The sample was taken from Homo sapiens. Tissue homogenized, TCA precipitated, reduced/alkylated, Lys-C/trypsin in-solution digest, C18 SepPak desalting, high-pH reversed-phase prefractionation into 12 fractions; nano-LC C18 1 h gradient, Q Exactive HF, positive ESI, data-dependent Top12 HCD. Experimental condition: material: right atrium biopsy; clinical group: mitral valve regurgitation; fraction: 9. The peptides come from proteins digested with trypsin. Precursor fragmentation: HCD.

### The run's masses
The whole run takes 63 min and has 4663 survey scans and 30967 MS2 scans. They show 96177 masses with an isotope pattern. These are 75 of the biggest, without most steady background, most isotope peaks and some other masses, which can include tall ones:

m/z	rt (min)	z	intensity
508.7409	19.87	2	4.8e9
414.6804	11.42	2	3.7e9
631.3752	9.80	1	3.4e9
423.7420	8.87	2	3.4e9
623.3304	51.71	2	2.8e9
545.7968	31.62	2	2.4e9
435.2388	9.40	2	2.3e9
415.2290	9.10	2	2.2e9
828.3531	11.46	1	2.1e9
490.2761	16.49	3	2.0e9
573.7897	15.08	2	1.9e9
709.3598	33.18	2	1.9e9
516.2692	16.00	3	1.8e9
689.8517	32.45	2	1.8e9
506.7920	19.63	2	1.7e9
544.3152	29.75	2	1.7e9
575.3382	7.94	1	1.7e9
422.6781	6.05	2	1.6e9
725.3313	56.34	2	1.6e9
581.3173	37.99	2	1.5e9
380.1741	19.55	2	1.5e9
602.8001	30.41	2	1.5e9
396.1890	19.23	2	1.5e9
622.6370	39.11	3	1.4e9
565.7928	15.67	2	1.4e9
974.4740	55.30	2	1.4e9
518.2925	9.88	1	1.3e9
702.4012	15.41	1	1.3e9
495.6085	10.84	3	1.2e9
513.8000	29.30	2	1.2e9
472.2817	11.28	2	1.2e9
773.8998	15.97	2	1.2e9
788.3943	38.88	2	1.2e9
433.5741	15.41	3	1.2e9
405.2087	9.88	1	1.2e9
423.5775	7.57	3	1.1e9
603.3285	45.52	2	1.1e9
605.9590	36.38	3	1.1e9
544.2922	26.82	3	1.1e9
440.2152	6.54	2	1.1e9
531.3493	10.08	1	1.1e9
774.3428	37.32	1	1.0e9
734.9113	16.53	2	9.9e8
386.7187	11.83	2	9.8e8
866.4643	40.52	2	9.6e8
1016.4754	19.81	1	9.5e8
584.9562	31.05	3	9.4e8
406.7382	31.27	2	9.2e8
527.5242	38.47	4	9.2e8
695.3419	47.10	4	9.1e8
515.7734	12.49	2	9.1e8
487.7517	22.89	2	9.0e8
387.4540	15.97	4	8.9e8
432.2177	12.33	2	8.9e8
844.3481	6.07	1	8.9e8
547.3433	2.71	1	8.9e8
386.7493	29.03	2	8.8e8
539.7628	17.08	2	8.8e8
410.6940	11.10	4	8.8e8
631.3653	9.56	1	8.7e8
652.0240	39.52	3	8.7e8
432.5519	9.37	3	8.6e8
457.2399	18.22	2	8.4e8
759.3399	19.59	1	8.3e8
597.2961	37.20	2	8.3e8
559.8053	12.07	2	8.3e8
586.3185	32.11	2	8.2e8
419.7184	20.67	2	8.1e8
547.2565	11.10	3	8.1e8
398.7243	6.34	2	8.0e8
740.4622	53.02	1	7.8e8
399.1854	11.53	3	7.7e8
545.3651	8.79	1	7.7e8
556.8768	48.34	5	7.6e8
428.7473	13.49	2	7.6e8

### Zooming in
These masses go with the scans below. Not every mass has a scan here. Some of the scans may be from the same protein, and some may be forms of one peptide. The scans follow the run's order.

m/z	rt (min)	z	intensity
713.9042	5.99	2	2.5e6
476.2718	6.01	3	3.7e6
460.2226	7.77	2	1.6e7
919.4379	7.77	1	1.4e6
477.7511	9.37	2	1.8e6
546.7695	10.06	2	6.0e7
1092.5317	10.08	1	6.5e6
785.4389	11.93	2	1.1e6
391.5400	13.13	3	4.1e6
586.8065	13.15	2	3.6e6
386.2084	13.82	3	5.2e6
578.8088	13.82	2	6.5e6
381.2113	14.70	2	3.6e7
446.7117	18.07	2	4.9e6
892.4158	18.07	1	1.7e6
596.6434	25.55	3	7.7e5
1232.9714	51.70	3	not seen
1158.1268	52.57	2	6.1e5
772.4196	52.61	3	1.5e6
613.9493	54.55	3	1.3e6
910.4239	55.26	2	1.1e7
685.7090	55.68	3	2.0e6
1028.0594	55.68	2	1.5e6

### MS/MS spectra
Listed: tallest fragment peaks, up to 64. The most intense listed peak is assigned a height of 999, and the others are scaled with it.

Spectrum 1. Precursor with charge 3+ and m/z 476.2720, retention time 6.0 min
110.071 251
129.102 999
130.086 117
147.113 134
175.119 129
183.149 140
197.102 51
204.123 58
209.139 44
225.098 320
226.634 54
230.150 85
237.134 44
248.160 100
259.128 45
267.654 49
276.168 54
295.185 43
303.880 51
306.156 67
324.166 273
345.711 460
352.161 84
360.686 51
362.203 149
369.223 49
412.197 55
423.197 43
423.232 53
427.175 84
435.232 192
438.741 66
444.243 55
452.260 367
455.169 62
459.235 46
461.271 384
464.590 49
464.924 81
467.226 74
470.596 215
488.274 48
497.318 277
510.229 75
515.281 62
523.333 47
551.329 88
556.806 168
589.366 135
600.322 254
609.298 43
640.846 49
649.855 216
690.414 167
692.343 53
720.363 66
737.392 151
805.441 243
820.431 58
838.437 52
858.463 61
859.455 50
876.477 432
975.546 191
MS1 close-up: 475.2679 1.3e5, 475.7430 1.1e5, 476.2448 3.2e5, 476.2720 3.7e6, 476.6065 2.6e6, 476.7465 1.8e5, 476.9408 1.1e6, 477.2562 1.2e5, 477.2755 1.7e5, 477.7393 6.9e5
Fragment assignments: y1 = 147.113 | y2 = 248.160 | y3 = 362.203 | y4 = 461.271 | y5 = 589.366 | y5(2+) = 295.185 | y6 = 690.414 | y6(2+) = 345.711 | y7 = 805.441 | y8 = 876.477 | y8(2+) = 438.741 | y9 = 975.546 | y9(2+) = 488.274 | y10(2+) = 556.806 | y11(2+) = 600.322 | y12(2+) = 649.855 | b4 = 452.260 | b4(2+) = 226.634 | b5 = 551.329 | b5(2+) = 276.168 | b7 = 737.392 | b8 = 838.437 | b12(2+) = 640.846 | y1-18 = 129.102 | y1-17 = 130.086 | y2-18 = 230.150 | y4-17 = 444.243 | y8-18 = 858.463 | y8-17 = 859.455 | b4-17 = 435.232 | b5-17(2+) = 267.654 | b7-17 = 720.363 | b7-17(2+) = 360.686 | b8-18 = 820.431 | a5 = 523.333 | precursor-17(3+) = 470.596 | int. SH-28 = 197.102 | int. HV-28 = 209.139 | int. SH = 225.098 | int. HV = 237.134 | int. VSH-18 = 306.156 | int. VSH = 324.166 | int. HVAD = 423.197 | int. VSHV = 423.232 | immonium H = 110.071
Top hit: KVSHVADTKVNTK (prob. 0.99)

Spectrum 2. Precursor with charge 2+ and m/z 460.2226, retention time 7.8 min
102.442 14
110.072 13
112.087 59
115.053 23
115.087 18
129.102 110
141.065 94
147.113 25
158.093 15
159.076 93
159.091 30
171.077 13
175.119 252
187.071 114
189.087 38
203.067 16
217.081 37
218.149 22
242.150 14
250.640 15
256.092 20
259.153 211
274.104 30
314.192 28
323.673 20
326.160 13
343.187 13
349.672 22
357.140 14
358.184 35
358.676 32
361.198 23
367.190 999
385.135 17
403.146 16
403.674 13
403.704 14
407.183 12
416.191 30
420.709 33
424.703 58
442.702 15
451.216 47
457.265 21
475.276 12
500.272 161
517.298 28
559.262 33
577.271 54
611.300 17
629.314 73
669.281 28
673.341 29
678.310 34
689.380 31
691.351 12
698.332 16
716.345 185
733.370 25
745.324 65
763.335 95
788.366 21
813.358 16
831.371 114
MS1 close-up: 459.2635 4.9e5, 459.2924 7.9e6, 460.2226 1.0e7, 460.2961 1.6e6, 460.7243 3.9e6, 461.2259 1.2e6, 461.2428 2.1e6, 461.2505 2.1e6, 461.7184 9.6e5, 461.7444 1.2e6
Fragment assignments: y1 = 175.119 | y3 = 517.298 | y4(2+) = 323.673 | y5 = 733.370 | y5(2+) = 367.190 | y6(2+) = 424.703 | b2 = 187.071 | b3 = 274.104 | b4 = 403.146 | b6 = 745.324 | y1-17 = 158.093 | y2-17 = 314.192 | y3-17 = 500.272 | y4-17 = 629.314 | y5-17 = 716.345 | y5-18(2+) = 358.184 | y5-17(2+) = 358.676 | y6-17 = 831.371 | y6-17(2+) = 416.191 | b3-18 = 256.092 | b4-18 = 385.135 | a2 = 159.076 | precursor-18(2+) = 451.216 | int. SE-28 = 189.087 | int. DS = 203.067 | int. SE = 217.081 | int. WR = 343.187 | int. SEWR = 559.262 | immonium R-17 = 112.087 | immonium W = 159.091
Top hit: ADSEWRR (prob. 0.99)

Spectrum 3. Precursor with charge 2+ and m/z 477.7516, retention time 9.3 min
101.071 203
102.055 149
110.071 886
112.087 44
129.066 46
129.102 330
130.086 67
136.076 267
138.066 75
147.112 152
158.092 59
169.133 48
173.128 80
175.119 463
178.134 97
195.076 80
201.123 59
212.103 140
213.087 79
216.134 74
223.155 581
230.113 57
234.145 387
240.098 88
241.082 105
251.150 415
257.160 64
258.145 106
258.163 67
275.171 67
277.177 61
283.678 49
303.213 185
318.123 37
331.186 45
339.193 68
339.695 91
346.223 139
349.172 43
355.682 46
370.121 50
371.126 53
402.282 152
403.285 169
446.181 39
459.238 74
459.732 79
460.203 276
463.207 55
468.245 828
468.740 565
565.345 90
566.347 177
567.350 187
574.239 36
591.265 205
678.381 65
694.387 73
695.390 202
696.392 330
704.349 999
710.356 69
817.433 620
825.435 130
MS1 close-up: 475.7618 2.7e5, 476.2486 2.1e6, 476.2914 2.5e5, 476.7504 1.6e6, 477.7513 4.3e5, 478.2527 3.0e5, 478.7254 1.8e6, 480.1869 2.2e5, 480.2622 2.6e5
Fragment assignments: y1 = 175.119 | y3 = 463.207 | y4 = 591.265 | y5 = 704.349 | y6 = 817.433 | b2 = 251.150 | y1-17 = 158.092 | y2-17 = 318.123 | y3-17 = 446.181 | y4-17 = 574.239 | b3-18 = 346.223 | a2 = 223.155 | precursor-18(2+) = 468.740 | immonium Q = 101.071 | immonium H = 110.071 | immonium R-17 = 112.087
Top hit: HLLQQC[+57.0215]R (prob. 0.99)

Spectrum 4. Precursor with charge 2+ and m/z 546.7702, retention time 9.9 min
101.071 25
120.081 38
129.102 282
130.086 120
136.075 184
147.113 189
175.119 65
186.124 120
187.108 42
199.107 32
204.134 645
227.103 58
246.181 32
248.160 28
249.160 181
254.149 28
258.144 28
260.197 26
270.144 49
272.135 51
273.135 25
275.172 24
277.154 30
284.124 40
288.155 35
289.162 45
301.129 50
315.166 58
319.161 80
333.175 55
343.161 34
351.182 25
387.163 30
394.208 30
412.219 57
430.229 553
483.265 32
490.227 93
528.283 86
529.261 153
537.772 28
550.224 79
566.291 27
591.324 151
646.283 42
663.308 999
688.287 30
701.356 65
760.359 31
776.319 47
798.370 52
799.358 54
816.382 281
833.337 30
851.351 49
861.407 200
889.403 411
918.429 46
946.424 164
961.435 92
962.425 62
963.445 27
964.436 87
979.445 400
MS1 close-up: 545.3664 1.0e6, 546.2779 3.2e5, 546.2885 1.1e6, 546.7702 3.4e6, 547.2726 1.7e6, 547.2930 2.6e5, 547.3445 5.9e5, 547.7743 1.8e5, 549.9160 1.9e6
Fragment assignments: y1 = 147.113 | y2 = 204.134 | y3 = 333.175 | y4 = 430.229 | y6 = 701.356 | y6(2+) = 351.182 | y7 = 816.382 | y8 = 979.445 | y8(2+) = 490.227 | b2 = 277.154 | b5 = 663.308 | b6 = 760.359 | b7 = 889.403 | b8 = 946.424 | y1-18 = 129.102 | y1-17 = 130.086 | y2-18 = 186.124 | y2-17 = 187.108 | y3-18 = 315.166 | y4-18 = 412.219 | y7-18 = 798.370 | y7-17 = 799.358 | y8-18 = 961.435 | y8-17 = 962.425 | b5-17 = 646.283 | a2 = 249.160 | a7 = 861.407 | a8 = 918.429 | int. PE-28 = 199.107 | int. PE = 227.103 | int. DR = 272.135 | int. PEG = 284.124 | int. DRD = 387.163 | int. YDRD = 550.224 | immonium Y = 136.075
Top hit: IYDRDPEGK (prob. 0.99)

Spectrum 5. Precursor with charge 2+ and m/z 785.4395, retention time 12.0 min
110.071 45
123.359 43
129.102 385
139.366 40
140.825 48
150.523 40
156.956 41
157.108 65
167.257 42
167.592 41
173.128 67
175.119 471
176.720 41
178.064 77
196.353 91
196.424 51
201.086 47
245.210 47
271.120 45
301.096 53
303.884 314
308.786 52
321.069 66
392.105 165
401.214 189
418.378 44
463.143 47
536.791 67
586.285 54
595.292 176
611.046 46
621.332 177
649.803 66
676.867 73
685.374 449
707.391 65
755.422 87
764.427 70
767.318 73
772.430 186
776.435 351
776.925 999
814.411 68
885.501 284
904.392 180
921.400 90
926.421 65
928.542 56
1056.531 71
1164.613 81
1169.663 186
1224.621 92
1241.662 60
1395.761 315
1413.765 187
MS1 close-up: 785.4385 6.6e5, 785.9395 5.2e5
Fragment assignments: y1 = 175.119 | y3 = 401.214 | y5 = 685.374 | y6 = 814.411 | y8 = 1056.531 | y10 = 1241.662 | y10(2+) = 621.332 | b8 = 885.501 | b10 = 1169.663 | b12 = 1395.761 | y1-18 = 157.108 | y7-17 = 926.421 | y10-17 = 1224.621 | y11-17(2+) = 676.867 | a2 = 173.128 | precursor-18(2+) = 776.435 | precursor-17(2+) = 776.925
Top hit: SIKGKLEEQRPER (prob. 0.99)

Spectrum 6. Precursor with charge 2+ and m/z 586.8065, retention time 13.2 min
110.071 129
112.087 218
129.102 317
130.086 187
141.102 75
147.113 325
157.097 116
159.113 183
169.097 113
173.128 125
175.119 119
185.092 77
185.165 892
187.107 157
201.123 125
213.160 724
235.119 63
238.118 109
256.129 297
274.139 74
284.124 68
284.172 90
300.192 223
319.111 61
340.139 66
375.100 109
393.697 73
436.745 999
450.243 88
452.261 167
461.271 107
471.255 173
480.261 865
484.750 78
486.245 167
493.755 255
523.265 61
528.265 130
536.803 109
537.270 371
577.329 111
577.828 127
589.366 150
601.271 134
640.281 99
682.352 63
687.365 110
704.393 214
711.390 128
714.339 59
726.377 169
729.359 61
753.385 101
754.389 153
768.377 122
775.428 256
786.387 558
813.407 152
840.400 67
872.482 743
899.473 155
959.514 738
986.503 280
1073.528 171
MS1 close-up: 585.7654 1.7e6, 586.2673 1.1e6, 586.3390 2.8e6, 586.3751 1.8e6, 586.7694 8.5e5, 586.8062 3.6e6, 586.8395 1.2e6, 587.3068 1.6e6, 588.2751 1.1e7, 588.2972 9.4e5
Fragment assignments: y1 = 147.113 | y2 = 284.172 | y3 = 486.245 | y4 = 601.271 | y5 = 729.359 | y6 = 786.387 | y6(2+) = 393.697 | y7 = 899.473 | y7(2+) = 450.243 | y8 = 986.503 | y8(2+) = 493.755 | y9 = 1073.528 | y9(2+) = 537.270 | b2 = 187.107 | b3 = 274.139 | b7 = 687.365 | y1-18 = 129.102 | y1-17 = 130.086 | y6-18 = 768.377 | y8-18(2+) = 484.750 | y9-18(2+) = 528.265 | b2-18 = 169.097 | b3-18 = 256.129 | a2 = 159.113 | immonium H = 110.071
Top hit: VSSLGKDW[+15.9949]HK (prob. 0.90)

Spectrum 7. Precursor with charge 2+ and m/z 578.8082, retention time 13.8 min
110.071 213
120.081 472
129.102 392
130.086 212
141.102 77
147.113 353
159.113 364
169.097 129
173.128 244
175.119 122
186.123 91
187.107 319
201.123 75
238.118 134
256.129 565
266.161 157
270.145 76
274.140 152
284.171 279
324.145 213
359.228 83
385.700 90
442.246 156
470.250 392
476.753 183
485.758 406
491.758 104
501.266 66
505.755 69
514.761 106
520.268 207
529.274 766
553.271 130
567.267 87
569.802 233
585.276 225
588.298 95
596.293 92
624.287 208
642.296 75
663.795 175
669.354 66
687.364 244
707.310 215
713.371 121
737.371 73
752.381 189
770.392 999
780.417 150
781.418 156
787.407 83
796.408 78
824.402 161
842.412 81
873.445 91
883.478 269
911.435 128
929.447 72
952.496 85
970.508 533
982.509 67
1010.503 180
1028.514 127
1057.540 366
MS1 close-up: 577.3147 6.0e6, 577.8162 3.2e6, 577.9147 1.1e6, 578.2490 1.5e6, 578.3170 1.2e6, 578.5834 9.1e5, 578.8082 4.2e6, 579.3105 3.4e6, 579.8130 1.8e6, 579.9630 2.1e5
Against scan 6, the neutral mass is about 16.00 Da lighter. The peaks in common include scan 6's b2, b3, b7, y1 and y2. Moved by the same mass, divided by the ion's charge: scan 6's y3 to 470.250, y4 to 585.276, y5 to 713.371, y6 to 770.392, y6(2+) to 385.700.
Fragment assignments: y1 = 147.113 | y2 = 284.171 | y3 = 470.250 | y4 = 585.276 | y5 = 713.371 | y6 = 770.392 | y6(2+) = 385.700 | y7 = 883.478 | y7(2+) = 442.246 | y8 = 970.508 | y8(2+) = 485.758 | y9 = 1057.540 | y9(2+) = 529.274 | b2 = 187.107 | b3 = 274.140 | b7 = 687.364 | b8 = 873.445 | b9 = 1010.503 | b9(2+) = 505.755 | y1-18 = 129.102 | y1-17 = 130.086 | y2-18 = 266.161 | y4-18 = 567.267 | y6-18 = 752.381 | y8-18 = 952.496 | y8-18(2+) = 476.753 | y9-18(2+) = 520.268 | b2-18 = 169.097 | b3-18 = 256.129 | b7-18 = 669.354 | a2 = 159.113 | a9 = 982.509 | precursor-18(2+) = 569.802 | int. SL-28 = 173.128 | int. GK = 186.123 | int. SL = 201.123 | int. WH = 324.145 | immonium H = 110.071
Top hit: VSSLGKDWHK (prob. 0.99)

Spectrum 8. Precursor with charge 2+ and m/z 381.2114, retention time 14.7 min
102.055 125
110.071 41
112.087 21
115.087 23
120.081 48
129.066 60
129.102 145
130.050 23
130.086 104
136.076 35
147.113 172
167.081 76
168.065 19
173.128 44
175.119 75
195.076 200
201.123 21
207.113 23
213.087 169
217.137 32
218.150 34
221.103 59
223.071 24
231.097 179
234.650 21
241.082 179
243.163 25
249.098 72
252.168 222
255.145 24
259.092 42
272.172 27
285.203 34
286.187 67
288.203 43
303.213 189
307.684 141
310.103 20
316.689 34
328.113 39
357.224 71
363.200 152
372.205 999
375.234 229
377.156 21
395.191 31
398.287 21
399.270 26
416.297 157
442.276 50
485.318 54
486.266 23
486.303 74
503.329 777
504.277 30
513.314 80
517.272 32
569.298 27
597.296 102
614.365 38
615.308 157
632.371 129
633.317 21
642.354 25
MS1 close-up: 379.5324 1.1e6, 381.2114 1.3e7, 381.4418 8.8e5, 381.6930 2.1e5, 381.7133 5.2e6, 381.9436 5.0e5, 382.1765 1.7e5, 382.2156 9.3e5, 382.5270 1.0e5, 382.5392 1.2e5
Fragment assignments: no assignments
Top hit: none found

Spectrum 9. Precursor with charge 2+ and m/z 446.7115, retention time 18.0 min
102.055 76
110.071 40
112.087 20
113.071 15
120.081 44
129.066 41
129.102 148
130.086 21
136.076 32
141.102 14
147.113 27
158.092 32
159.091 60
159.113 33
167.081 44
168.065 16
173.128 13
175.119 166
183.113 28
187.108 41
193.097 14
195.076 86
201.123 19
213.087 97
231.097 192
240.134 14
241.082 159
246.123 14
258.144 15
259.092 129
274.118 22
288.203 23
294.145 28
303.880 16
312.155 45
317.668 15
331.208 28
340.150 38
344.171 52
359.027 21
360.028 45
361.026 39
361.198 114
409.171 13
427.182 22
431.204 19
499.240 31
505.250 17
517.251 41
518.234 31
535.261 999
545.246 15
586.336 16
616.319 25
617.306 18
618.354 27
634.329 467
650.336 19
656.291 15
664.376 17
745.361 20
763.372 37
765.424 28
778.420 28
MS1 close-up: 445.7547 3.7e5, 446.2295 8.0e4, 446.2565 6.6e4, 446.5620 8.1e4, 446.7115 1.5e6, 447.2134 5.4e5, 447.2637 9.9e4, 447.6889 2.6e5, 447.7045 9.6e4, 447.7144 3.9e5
Fragment assignments: y1 = 175.119 | y2 = 361.198 | y4 = 535.261 | y5 = 634.329 | y5(2+) = 317.668 | y6 = 763.372 | b2 = 259.092 | y1-17 = 158.092 | y2-17 = 344.171 | y3-17 = 431.204 | y4-18 = 517.251 | y4-17 = 518.234 | y5-18 = 616.319 | y5-17 = 617.306 | y6-18 = 745.361 | b2-18 = 241.082 | b3-18 = 340.150 | b4-18 = 427.182 | a1 = 102.055 | a2 = 231.097 | int. VS-28 = 159.113 | int. VS = 187.108 | int. SW-28 = 246.123 | int. SW = 274.118 | immonium R-17 = 112.087 | immonium W = 159.091
Top hit: EEVSSWR (prob. 0.98)

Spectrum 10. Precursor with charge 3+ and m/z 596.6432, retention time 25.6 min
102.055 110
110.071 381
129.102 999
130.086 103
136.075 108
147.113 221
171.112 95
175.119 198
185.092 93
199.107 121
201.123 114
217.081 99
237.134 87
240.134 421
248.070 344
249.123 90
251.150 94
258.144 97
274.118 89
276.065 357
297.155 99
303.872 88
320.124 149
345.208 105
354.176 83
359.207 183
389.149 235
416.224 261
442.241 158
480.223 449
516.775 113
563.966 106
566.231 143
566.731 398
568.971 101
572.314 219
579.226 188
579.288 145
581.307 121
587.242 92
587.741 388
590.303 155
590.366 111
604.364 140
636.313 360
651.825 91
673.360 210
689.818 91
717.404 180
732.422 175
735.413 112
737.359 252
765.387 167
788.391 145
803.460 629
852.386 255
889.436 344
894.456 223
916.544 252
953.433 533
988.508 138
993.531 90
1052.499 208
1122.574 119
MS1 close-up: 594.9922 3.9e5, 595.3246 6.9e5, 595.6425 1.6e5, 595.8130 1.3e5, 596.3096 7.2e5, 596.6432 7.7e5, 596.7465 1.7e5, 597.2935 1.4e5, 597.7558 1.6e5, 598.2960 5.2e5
Fragment assignments: y1 = 175.119 | y4 = 480.223 | y5 = 579.288 | y6 = 636.313 | y7 = 737.359 | y8 = 852.386 | y9 = 953.433 | y10 = 1052.499 | y12(2+) = 651.825 | y14(2+) = 765.387 | b2 = 258.144 | b6 = 735.413 | y4-64 = 416.224 | y6-64 = 572.314 | y7-64 = 673.360 | y8-64 = 788.391 | y9-64 = 889.436 | y10-64 = 988.508 | b2-18 = 240.134 | b3-18 = 354.176 | b6-18 = 717.404 | b6-18(2+) = 359.207 | b9-18(2+) = 516.775 | a1 = 102.055 | precursor-18(3+) = 590.303 | immonium H = 110.071
Top hit: EKNLLHVTDTGVGM[+15.9949]TR selected as M+1 (prob. 0.99)

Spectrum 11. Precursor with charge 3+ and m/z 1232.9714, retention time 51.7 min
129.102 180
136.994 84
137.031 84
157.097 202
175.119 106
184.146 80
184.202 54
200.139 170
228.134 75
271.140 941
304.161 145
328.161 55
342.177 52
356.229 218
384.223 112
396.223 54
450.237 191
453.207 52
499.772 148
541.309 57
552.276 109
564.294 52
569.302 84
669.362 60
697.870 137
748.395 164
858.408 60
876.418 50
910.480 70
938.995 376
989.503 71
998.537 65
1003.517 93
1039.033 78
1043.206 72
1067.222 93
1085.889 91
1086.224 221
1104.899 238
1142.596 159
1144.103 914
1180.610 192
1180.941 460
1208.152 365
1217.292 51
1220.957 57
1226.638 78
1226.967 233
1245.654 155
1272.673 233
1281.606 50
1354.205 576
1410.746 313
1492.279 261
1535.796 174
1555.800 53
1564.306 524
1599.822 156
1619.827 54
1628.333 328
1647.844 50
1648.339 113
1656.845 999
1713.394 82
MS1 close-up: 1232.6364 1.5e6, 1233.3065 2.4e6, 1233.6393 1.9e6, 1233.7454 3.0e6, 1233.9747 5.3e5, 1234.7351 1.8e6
Fragment assignments: y1 = 175.119 | y2 = 304.161 | y8(2+) = 450.237 | y9 = 998.537 | y9(2+) = 499.772 | y10(2+) = 564.294 | y12(2+) = 669.362 | y13(2+) = 697.870 | y14(2+) = 748.395 | y18(2+) = 938.995 | y19(2+) = 1003.517 | y20(2+) = 1039.033 | y22(2+) = 1144.103 | y23(2+) = 1208.152 | y24(2+) = 1272.673 | y25(2+) = 1354.205 | y26(2+) = 1410.746 | y27(2+) = 1492.279 | y28(2+) = 1535.796 | y29(2+) = 1564.306 | y30(2+) = 1599.822 | y31(2+) = 1628.333 | y32(2+) = 1656.845 | y33(2+) = 1713.394 | y33(3+) = 1142.596 | y34(3+) = 1180.610 | b2 = 157.097 | b3 = 271.140 | b4 = 384.223 | b7 = 569.302 | b10 = 876.418 | b11 = 989.503 | b13 = 1281.606 | b16 = 1619.827 | y29-17(2+) = 1555.800 | y32-18(2+) = 1647.844 | y32-17(2+) = 1648.339 | b7-17 = 552.276 | b10-18 = 858.408 | a2 = 129.102 | a4 = 356.229 | a7 = 541.309 | precursor-18(3+) = 1226.638 | precursor-17(3+) = 1226.967 | int. NI-28 = 200.139 | int. NI = 228.134 | int. NIGG = 342.177 | y34(3+) 13C = 1180.941
Top hit: GVNIGGAGSYIYEKPLAEGPQVTGPIEVPAARAEER selected as M+1 (prob. 0.99)

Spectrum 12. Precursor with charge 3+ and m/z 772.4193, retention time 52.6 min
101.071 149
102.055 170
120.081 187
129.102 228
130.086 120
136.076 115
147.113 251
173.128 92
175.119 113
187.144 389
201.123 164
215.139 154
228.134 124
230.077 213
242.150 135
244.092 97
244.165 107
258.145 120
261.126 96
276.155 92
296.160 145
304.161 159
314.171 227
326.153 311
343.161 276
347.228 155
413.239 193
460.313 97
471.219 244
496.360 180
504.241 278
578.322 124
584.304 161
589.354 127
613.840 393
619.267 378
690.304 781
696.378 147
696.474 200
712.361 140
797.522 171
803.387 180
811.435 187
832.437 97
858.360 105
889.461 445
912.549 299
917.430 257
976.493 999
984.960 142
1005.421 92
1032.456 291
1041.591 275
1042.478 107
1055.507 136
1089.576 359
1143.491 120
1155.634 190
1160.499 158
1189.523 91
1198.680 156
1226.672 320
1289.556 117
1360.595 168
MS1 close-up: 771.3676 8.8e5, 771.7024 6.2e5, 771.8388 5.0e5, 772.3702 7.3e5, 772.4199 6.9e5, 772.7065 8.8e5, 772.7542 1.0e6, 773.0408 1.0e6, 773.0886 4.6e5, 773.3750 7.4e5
Fragment assignments: y1 = 147.113 | y3 = 347.228 | y4 = 460.313 | y5 = 589.354 | y7 = 832.437 | y8 = 889.461 | y9 = 976.493 | y10 = 1089.576 | b4 = 496.360 | b6 = 696.474 | b7 = 797.522 | b8 = 912.549 | b9 = 1041.591 | b10 = 1155.634 | b10(2+) = 578.322 | b11 = 1226.672 | b11(2+) = 613.840 | y1-18 = 129.102 | y1-17 = 130.086 | a11 = 1198.680 | int. LSG = 258.145 | immonium E = 102.055
Top hit: IRLISLTDENALSGNEELTVK (prob. 0.99)

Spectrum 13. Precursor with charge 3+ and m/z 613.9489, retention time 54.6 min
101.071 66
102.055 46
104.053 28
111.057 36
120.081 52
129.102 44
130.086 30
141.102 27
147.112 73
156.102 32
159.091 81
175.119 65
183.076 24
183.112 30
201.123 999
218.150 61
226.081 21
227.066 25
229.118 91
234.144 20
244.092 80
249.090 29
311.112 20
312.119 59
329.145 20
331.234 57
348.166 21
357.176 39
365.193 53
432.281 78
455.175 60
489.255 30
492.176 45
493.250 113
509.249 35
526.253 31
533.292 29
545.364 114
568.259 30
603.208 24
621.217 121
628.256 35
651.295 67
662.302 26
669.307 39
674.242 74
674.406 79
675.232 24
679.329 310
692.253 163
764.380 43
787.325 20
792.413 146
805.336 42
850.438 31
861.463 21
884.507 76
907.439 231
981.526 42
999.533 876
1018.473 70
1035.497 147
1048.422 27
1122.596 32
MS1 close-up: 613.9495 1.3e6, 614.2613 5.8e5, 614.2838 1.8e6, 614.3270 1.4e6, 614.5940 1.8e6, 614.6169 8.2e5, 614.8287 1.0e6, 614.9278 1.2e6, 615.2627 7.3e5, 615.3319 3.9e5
Fragment assignments: y1 = 175.119 | y2 = 365.193 | y3 = 493.250 | y4 = 679.329 | y5 = 792.413 | y6 = 907.439 | y7 = 1035.497 | b2 = 249.090 | b4 = 492.176 | b5 = 621.217 | b6 = 692.253 | b7 = 805.336 | b9 = 1048.422 | y2-17 = 348.166 | y4-17 = 662.302 | y7-17 = 1018.473 | y7-18(2+) = 509.249 | b5-18 = 603.208 | b6-64 = 628.256 | b6-18 = 674.242 | b6-17 = 675.232 | b7-18 = 787.325 | int. QEA = 329.145 | int. IQD = 357.176 | immonium Q = 101.071 | immonium E = 102.055 | immonium M = 104.053 | immonium W = 159.091
Top hit: M[+15.9949]TDQEAIQDLWQW[+3.9949]R (prob. 0.90)

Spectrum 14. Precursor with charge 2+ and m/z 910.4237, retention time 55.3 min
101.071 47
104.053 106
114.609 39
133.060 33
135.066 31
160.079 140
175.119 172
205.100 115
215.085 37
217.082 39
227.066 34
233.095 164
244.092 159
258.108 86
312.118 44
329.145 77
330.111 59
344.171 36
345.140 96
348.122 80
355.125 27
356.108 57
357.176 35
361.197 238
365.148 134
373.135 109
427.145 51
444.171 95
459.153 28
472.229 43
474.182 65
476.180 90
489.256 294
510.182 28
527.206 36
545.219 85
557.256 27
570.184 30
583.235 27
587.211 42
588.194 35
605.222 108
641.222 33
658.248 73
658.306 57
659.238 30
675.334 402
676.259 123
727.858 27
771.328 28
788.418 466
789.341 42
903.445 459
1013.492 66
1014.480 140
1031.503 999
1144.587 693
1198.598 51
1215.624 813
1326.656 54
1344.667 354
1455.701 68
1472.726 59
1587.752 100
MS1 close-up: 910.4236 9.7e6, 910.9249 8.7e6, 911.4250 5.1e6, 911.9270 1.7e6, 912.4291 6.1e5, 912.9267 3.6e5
Fragment assignments: y1 = 175.119 | y2 = 361.197 | y3 = 489.256 | y4 = 675.334 | y5 = 788.418 | y6 = 903.445 | y7 = 1031.503 | y8 = 1144.587 | y9 = 1215.624 | y10 = 1344.667 | y11 = 1472.726 | y12 = 1587.752 | b2 = 233.095 | b3 = 348.122 | b4 = 476.180 | b5 = 605.222 | b6 = 676.259 | b7 = 789.341 | y2-17 = 344.171 | y3-17 = 472.229 | y4-17 = 658.306 | y7-18 = 1013.492 | y7-17 = 1014.480 | y9-17 = 1198.598 | y10-18 = 1326.656 | y11-17 = 1455.701 | y11-18(2+) = 727.858 | b2-18 = 215.085 | b3-18 = 330.111 | b4-17 = 459.153 | b5-18 = 587.211 | b5-17 = 588.194 | b6-18 = 658.248 | b6-17 = 659.238 | b7-18 = 771.328 | a2 = 205.100 | int. TD = 217.082 | int. DQ = 244.092 | int. QE = 258.108 | int. QEA = 329.145 | int. TDQ = 345.140 | int. DQE-18 = 355.125 | int. IQD = 357.176 | int. DQE = 373.135 | int. DQEA = 444.171 | int. TDQE = 474.182 | immonium Q = 101.071 | immonium M = 104.053
Top hit: MTDQEAIQDLWQWR (prob. 0.99)

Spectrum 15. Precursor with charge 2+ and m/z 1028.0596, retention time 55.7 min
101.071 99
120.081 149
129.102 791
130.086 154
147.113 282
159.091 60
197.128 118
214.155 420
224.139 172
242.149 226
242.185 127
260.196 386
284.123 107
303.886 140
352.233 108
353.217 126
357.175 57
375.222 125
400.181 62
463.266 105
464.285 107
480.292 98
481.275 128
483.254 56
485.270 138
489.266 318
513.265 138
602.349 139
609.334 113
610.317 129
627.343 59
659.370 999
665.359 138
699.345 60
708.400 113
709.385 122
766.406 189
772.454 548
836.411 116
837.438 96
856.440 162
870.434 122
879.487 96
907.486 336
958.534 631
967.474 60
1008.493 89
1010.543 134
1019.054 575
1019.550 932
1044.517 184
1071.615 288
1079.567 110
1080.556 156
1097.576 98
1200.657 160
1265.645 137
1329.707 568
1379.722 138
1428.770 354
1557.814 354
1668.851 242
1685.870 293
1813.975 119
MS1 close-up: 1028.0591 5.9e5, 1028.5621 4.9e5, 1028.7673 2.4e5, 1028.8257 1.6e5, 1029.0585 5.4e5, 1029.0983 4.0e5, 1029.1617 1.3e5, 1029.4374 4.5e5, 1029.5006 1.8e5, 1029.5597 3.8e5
Fragment assignments: y1 = 147.113 | y2 = 260.196 | y3 = 375.222 | y4 = 489.266 | y5 = 602.349 | y6 = 659.370 | y7 = 772.454 | y8 = 958.534 | y9 = 1071.615 | y10 = 1200.657 | y11 = 1329.707 | y11(2+) = 665.359 | y12 = 1428.770 | y13 = 1557.814 | y14 = 1685.870 | y15 = 1813.975 | y15(2+) = 907.486 | b2 = 242.149 | b5 = 627.343 | b9 = 1097.576 | y1-18 = 129.102 | y1-17 = 130.086 | y2-18 = 242.185 | y14-17 = 1668.851 | b2-18 = 224.139 | b3-18 = 352.233 | b3-17 = 353.217 | b4-18 = 480.292 | b4-17 = 481.275 | b5-18 = 609.334 | b5-17 = 610.317 | b6-18 = 708.400 | b6-17 = 709.385 | b7-18 = 837.438 | b8-17 = 967.474 | b9-18 = 1079.567 | b9-17 = 1080.556 | b10-18 = 1265.645 | b11-17 = 1379.722 | a1 = 101.071 | a2 = 214.155 | precursor-18(2+) = 1019.054 | precursor-17(2+) = 1019.550 | int. QEV = 357.175 | int. GLND = 400.181 | int. KQEV = 485.270 | immonium W = 159.091
Top hit: QIKQEVEELWIGLNDLK (prob. 0.99)

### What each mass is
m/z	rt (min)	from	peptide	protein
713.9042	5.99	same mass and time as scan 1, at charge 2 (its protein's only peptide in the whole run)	KVSHVADTKVNTK	MAGED2 (rests on one peptide)
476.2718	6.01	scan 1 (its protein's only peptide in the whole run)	KVSHVADTKVNTK	MAGED2 (rests on one peptide)
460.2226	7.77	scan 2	ADSEWRR	EIF3A (or a close relative)
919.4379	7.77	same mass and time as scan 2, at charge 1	ADSEWRR	EIF3A (or a close relative)
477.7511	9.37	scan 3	HLLQQC[+57.0215]R	PPP6R1
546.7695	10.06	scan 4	IYDRDPEGK	CRIP2
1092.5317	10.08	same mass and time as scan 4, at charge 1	IYDRDPEGK	CRIP2
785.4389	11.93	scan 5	SIKGKLEEQRPER	TPT1
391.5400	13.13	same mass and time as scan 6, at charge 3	VSSLGKDW[+15.9949]HK	CRIP2
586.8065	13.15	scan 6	VSSLGKDW[+15.9949]HK	CRIP2
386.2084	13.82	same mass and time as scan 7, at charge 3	VSSLGKDWHK	CRIP2
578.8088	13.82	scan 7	VSSLGKDWHK	CRIP2
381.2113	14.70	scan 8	no label	-
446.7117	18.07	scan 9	EEVSSWR	EIF3A
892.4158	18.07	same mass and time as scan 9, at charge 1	EEVSSWR	EIF3A
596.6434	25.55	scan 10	EKNLLHVTDTGVGM[+15.9949]TR selected as M+1	HSP90B1
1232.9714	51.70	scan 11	GVNIGGAGSYIYEKPLAEGPQVTGPIEVPAARAEER selected as M+1	CRIP2
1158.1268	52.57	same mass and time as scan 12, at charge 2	IRLISLTDENALSGNEELTVK	HSP90B1
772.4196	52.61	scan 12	IRLISLTDENALSGNEELTVK	HSP90B1
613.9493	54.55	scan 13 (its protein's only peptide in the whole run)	M[+15.9949]TDQEAIQDLWQW[+3.9949]R	NPM1 (rests on one peptide)
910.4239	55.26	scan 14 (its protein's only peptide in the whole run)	MTDQEAIQDLWQWR	NPM1 (rests on one peptide)
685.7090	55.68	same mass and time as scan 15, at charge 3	QIKQEVEELWIGLNDLK	MRC2
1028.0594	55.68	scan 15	QIKQEVEELWIGLNDLK	MRC2

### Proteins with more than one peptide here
- Scans 2 and 9: 2 peptides of Eukaryotic translation initiation factor 3 subunit A (EIF3A, Q14152). These scans cover residues 905-911 and 1305-1311 of its 1382 residues. 1 of the peptides could also come from a close relative.
- Scans 4, 6, 7 and 11: 3 peptides of Cysteine-rich protein 2 (CRIP2, P52943). These scans cover residues 18-27, 66-101 and 197-205 of its 208 residues.
- Scans 10 and 12: 2 peptides of Endoplasmin (HSP90B1, P14625). These scans cover residues 115-135 and 141-156 of its 803 residues.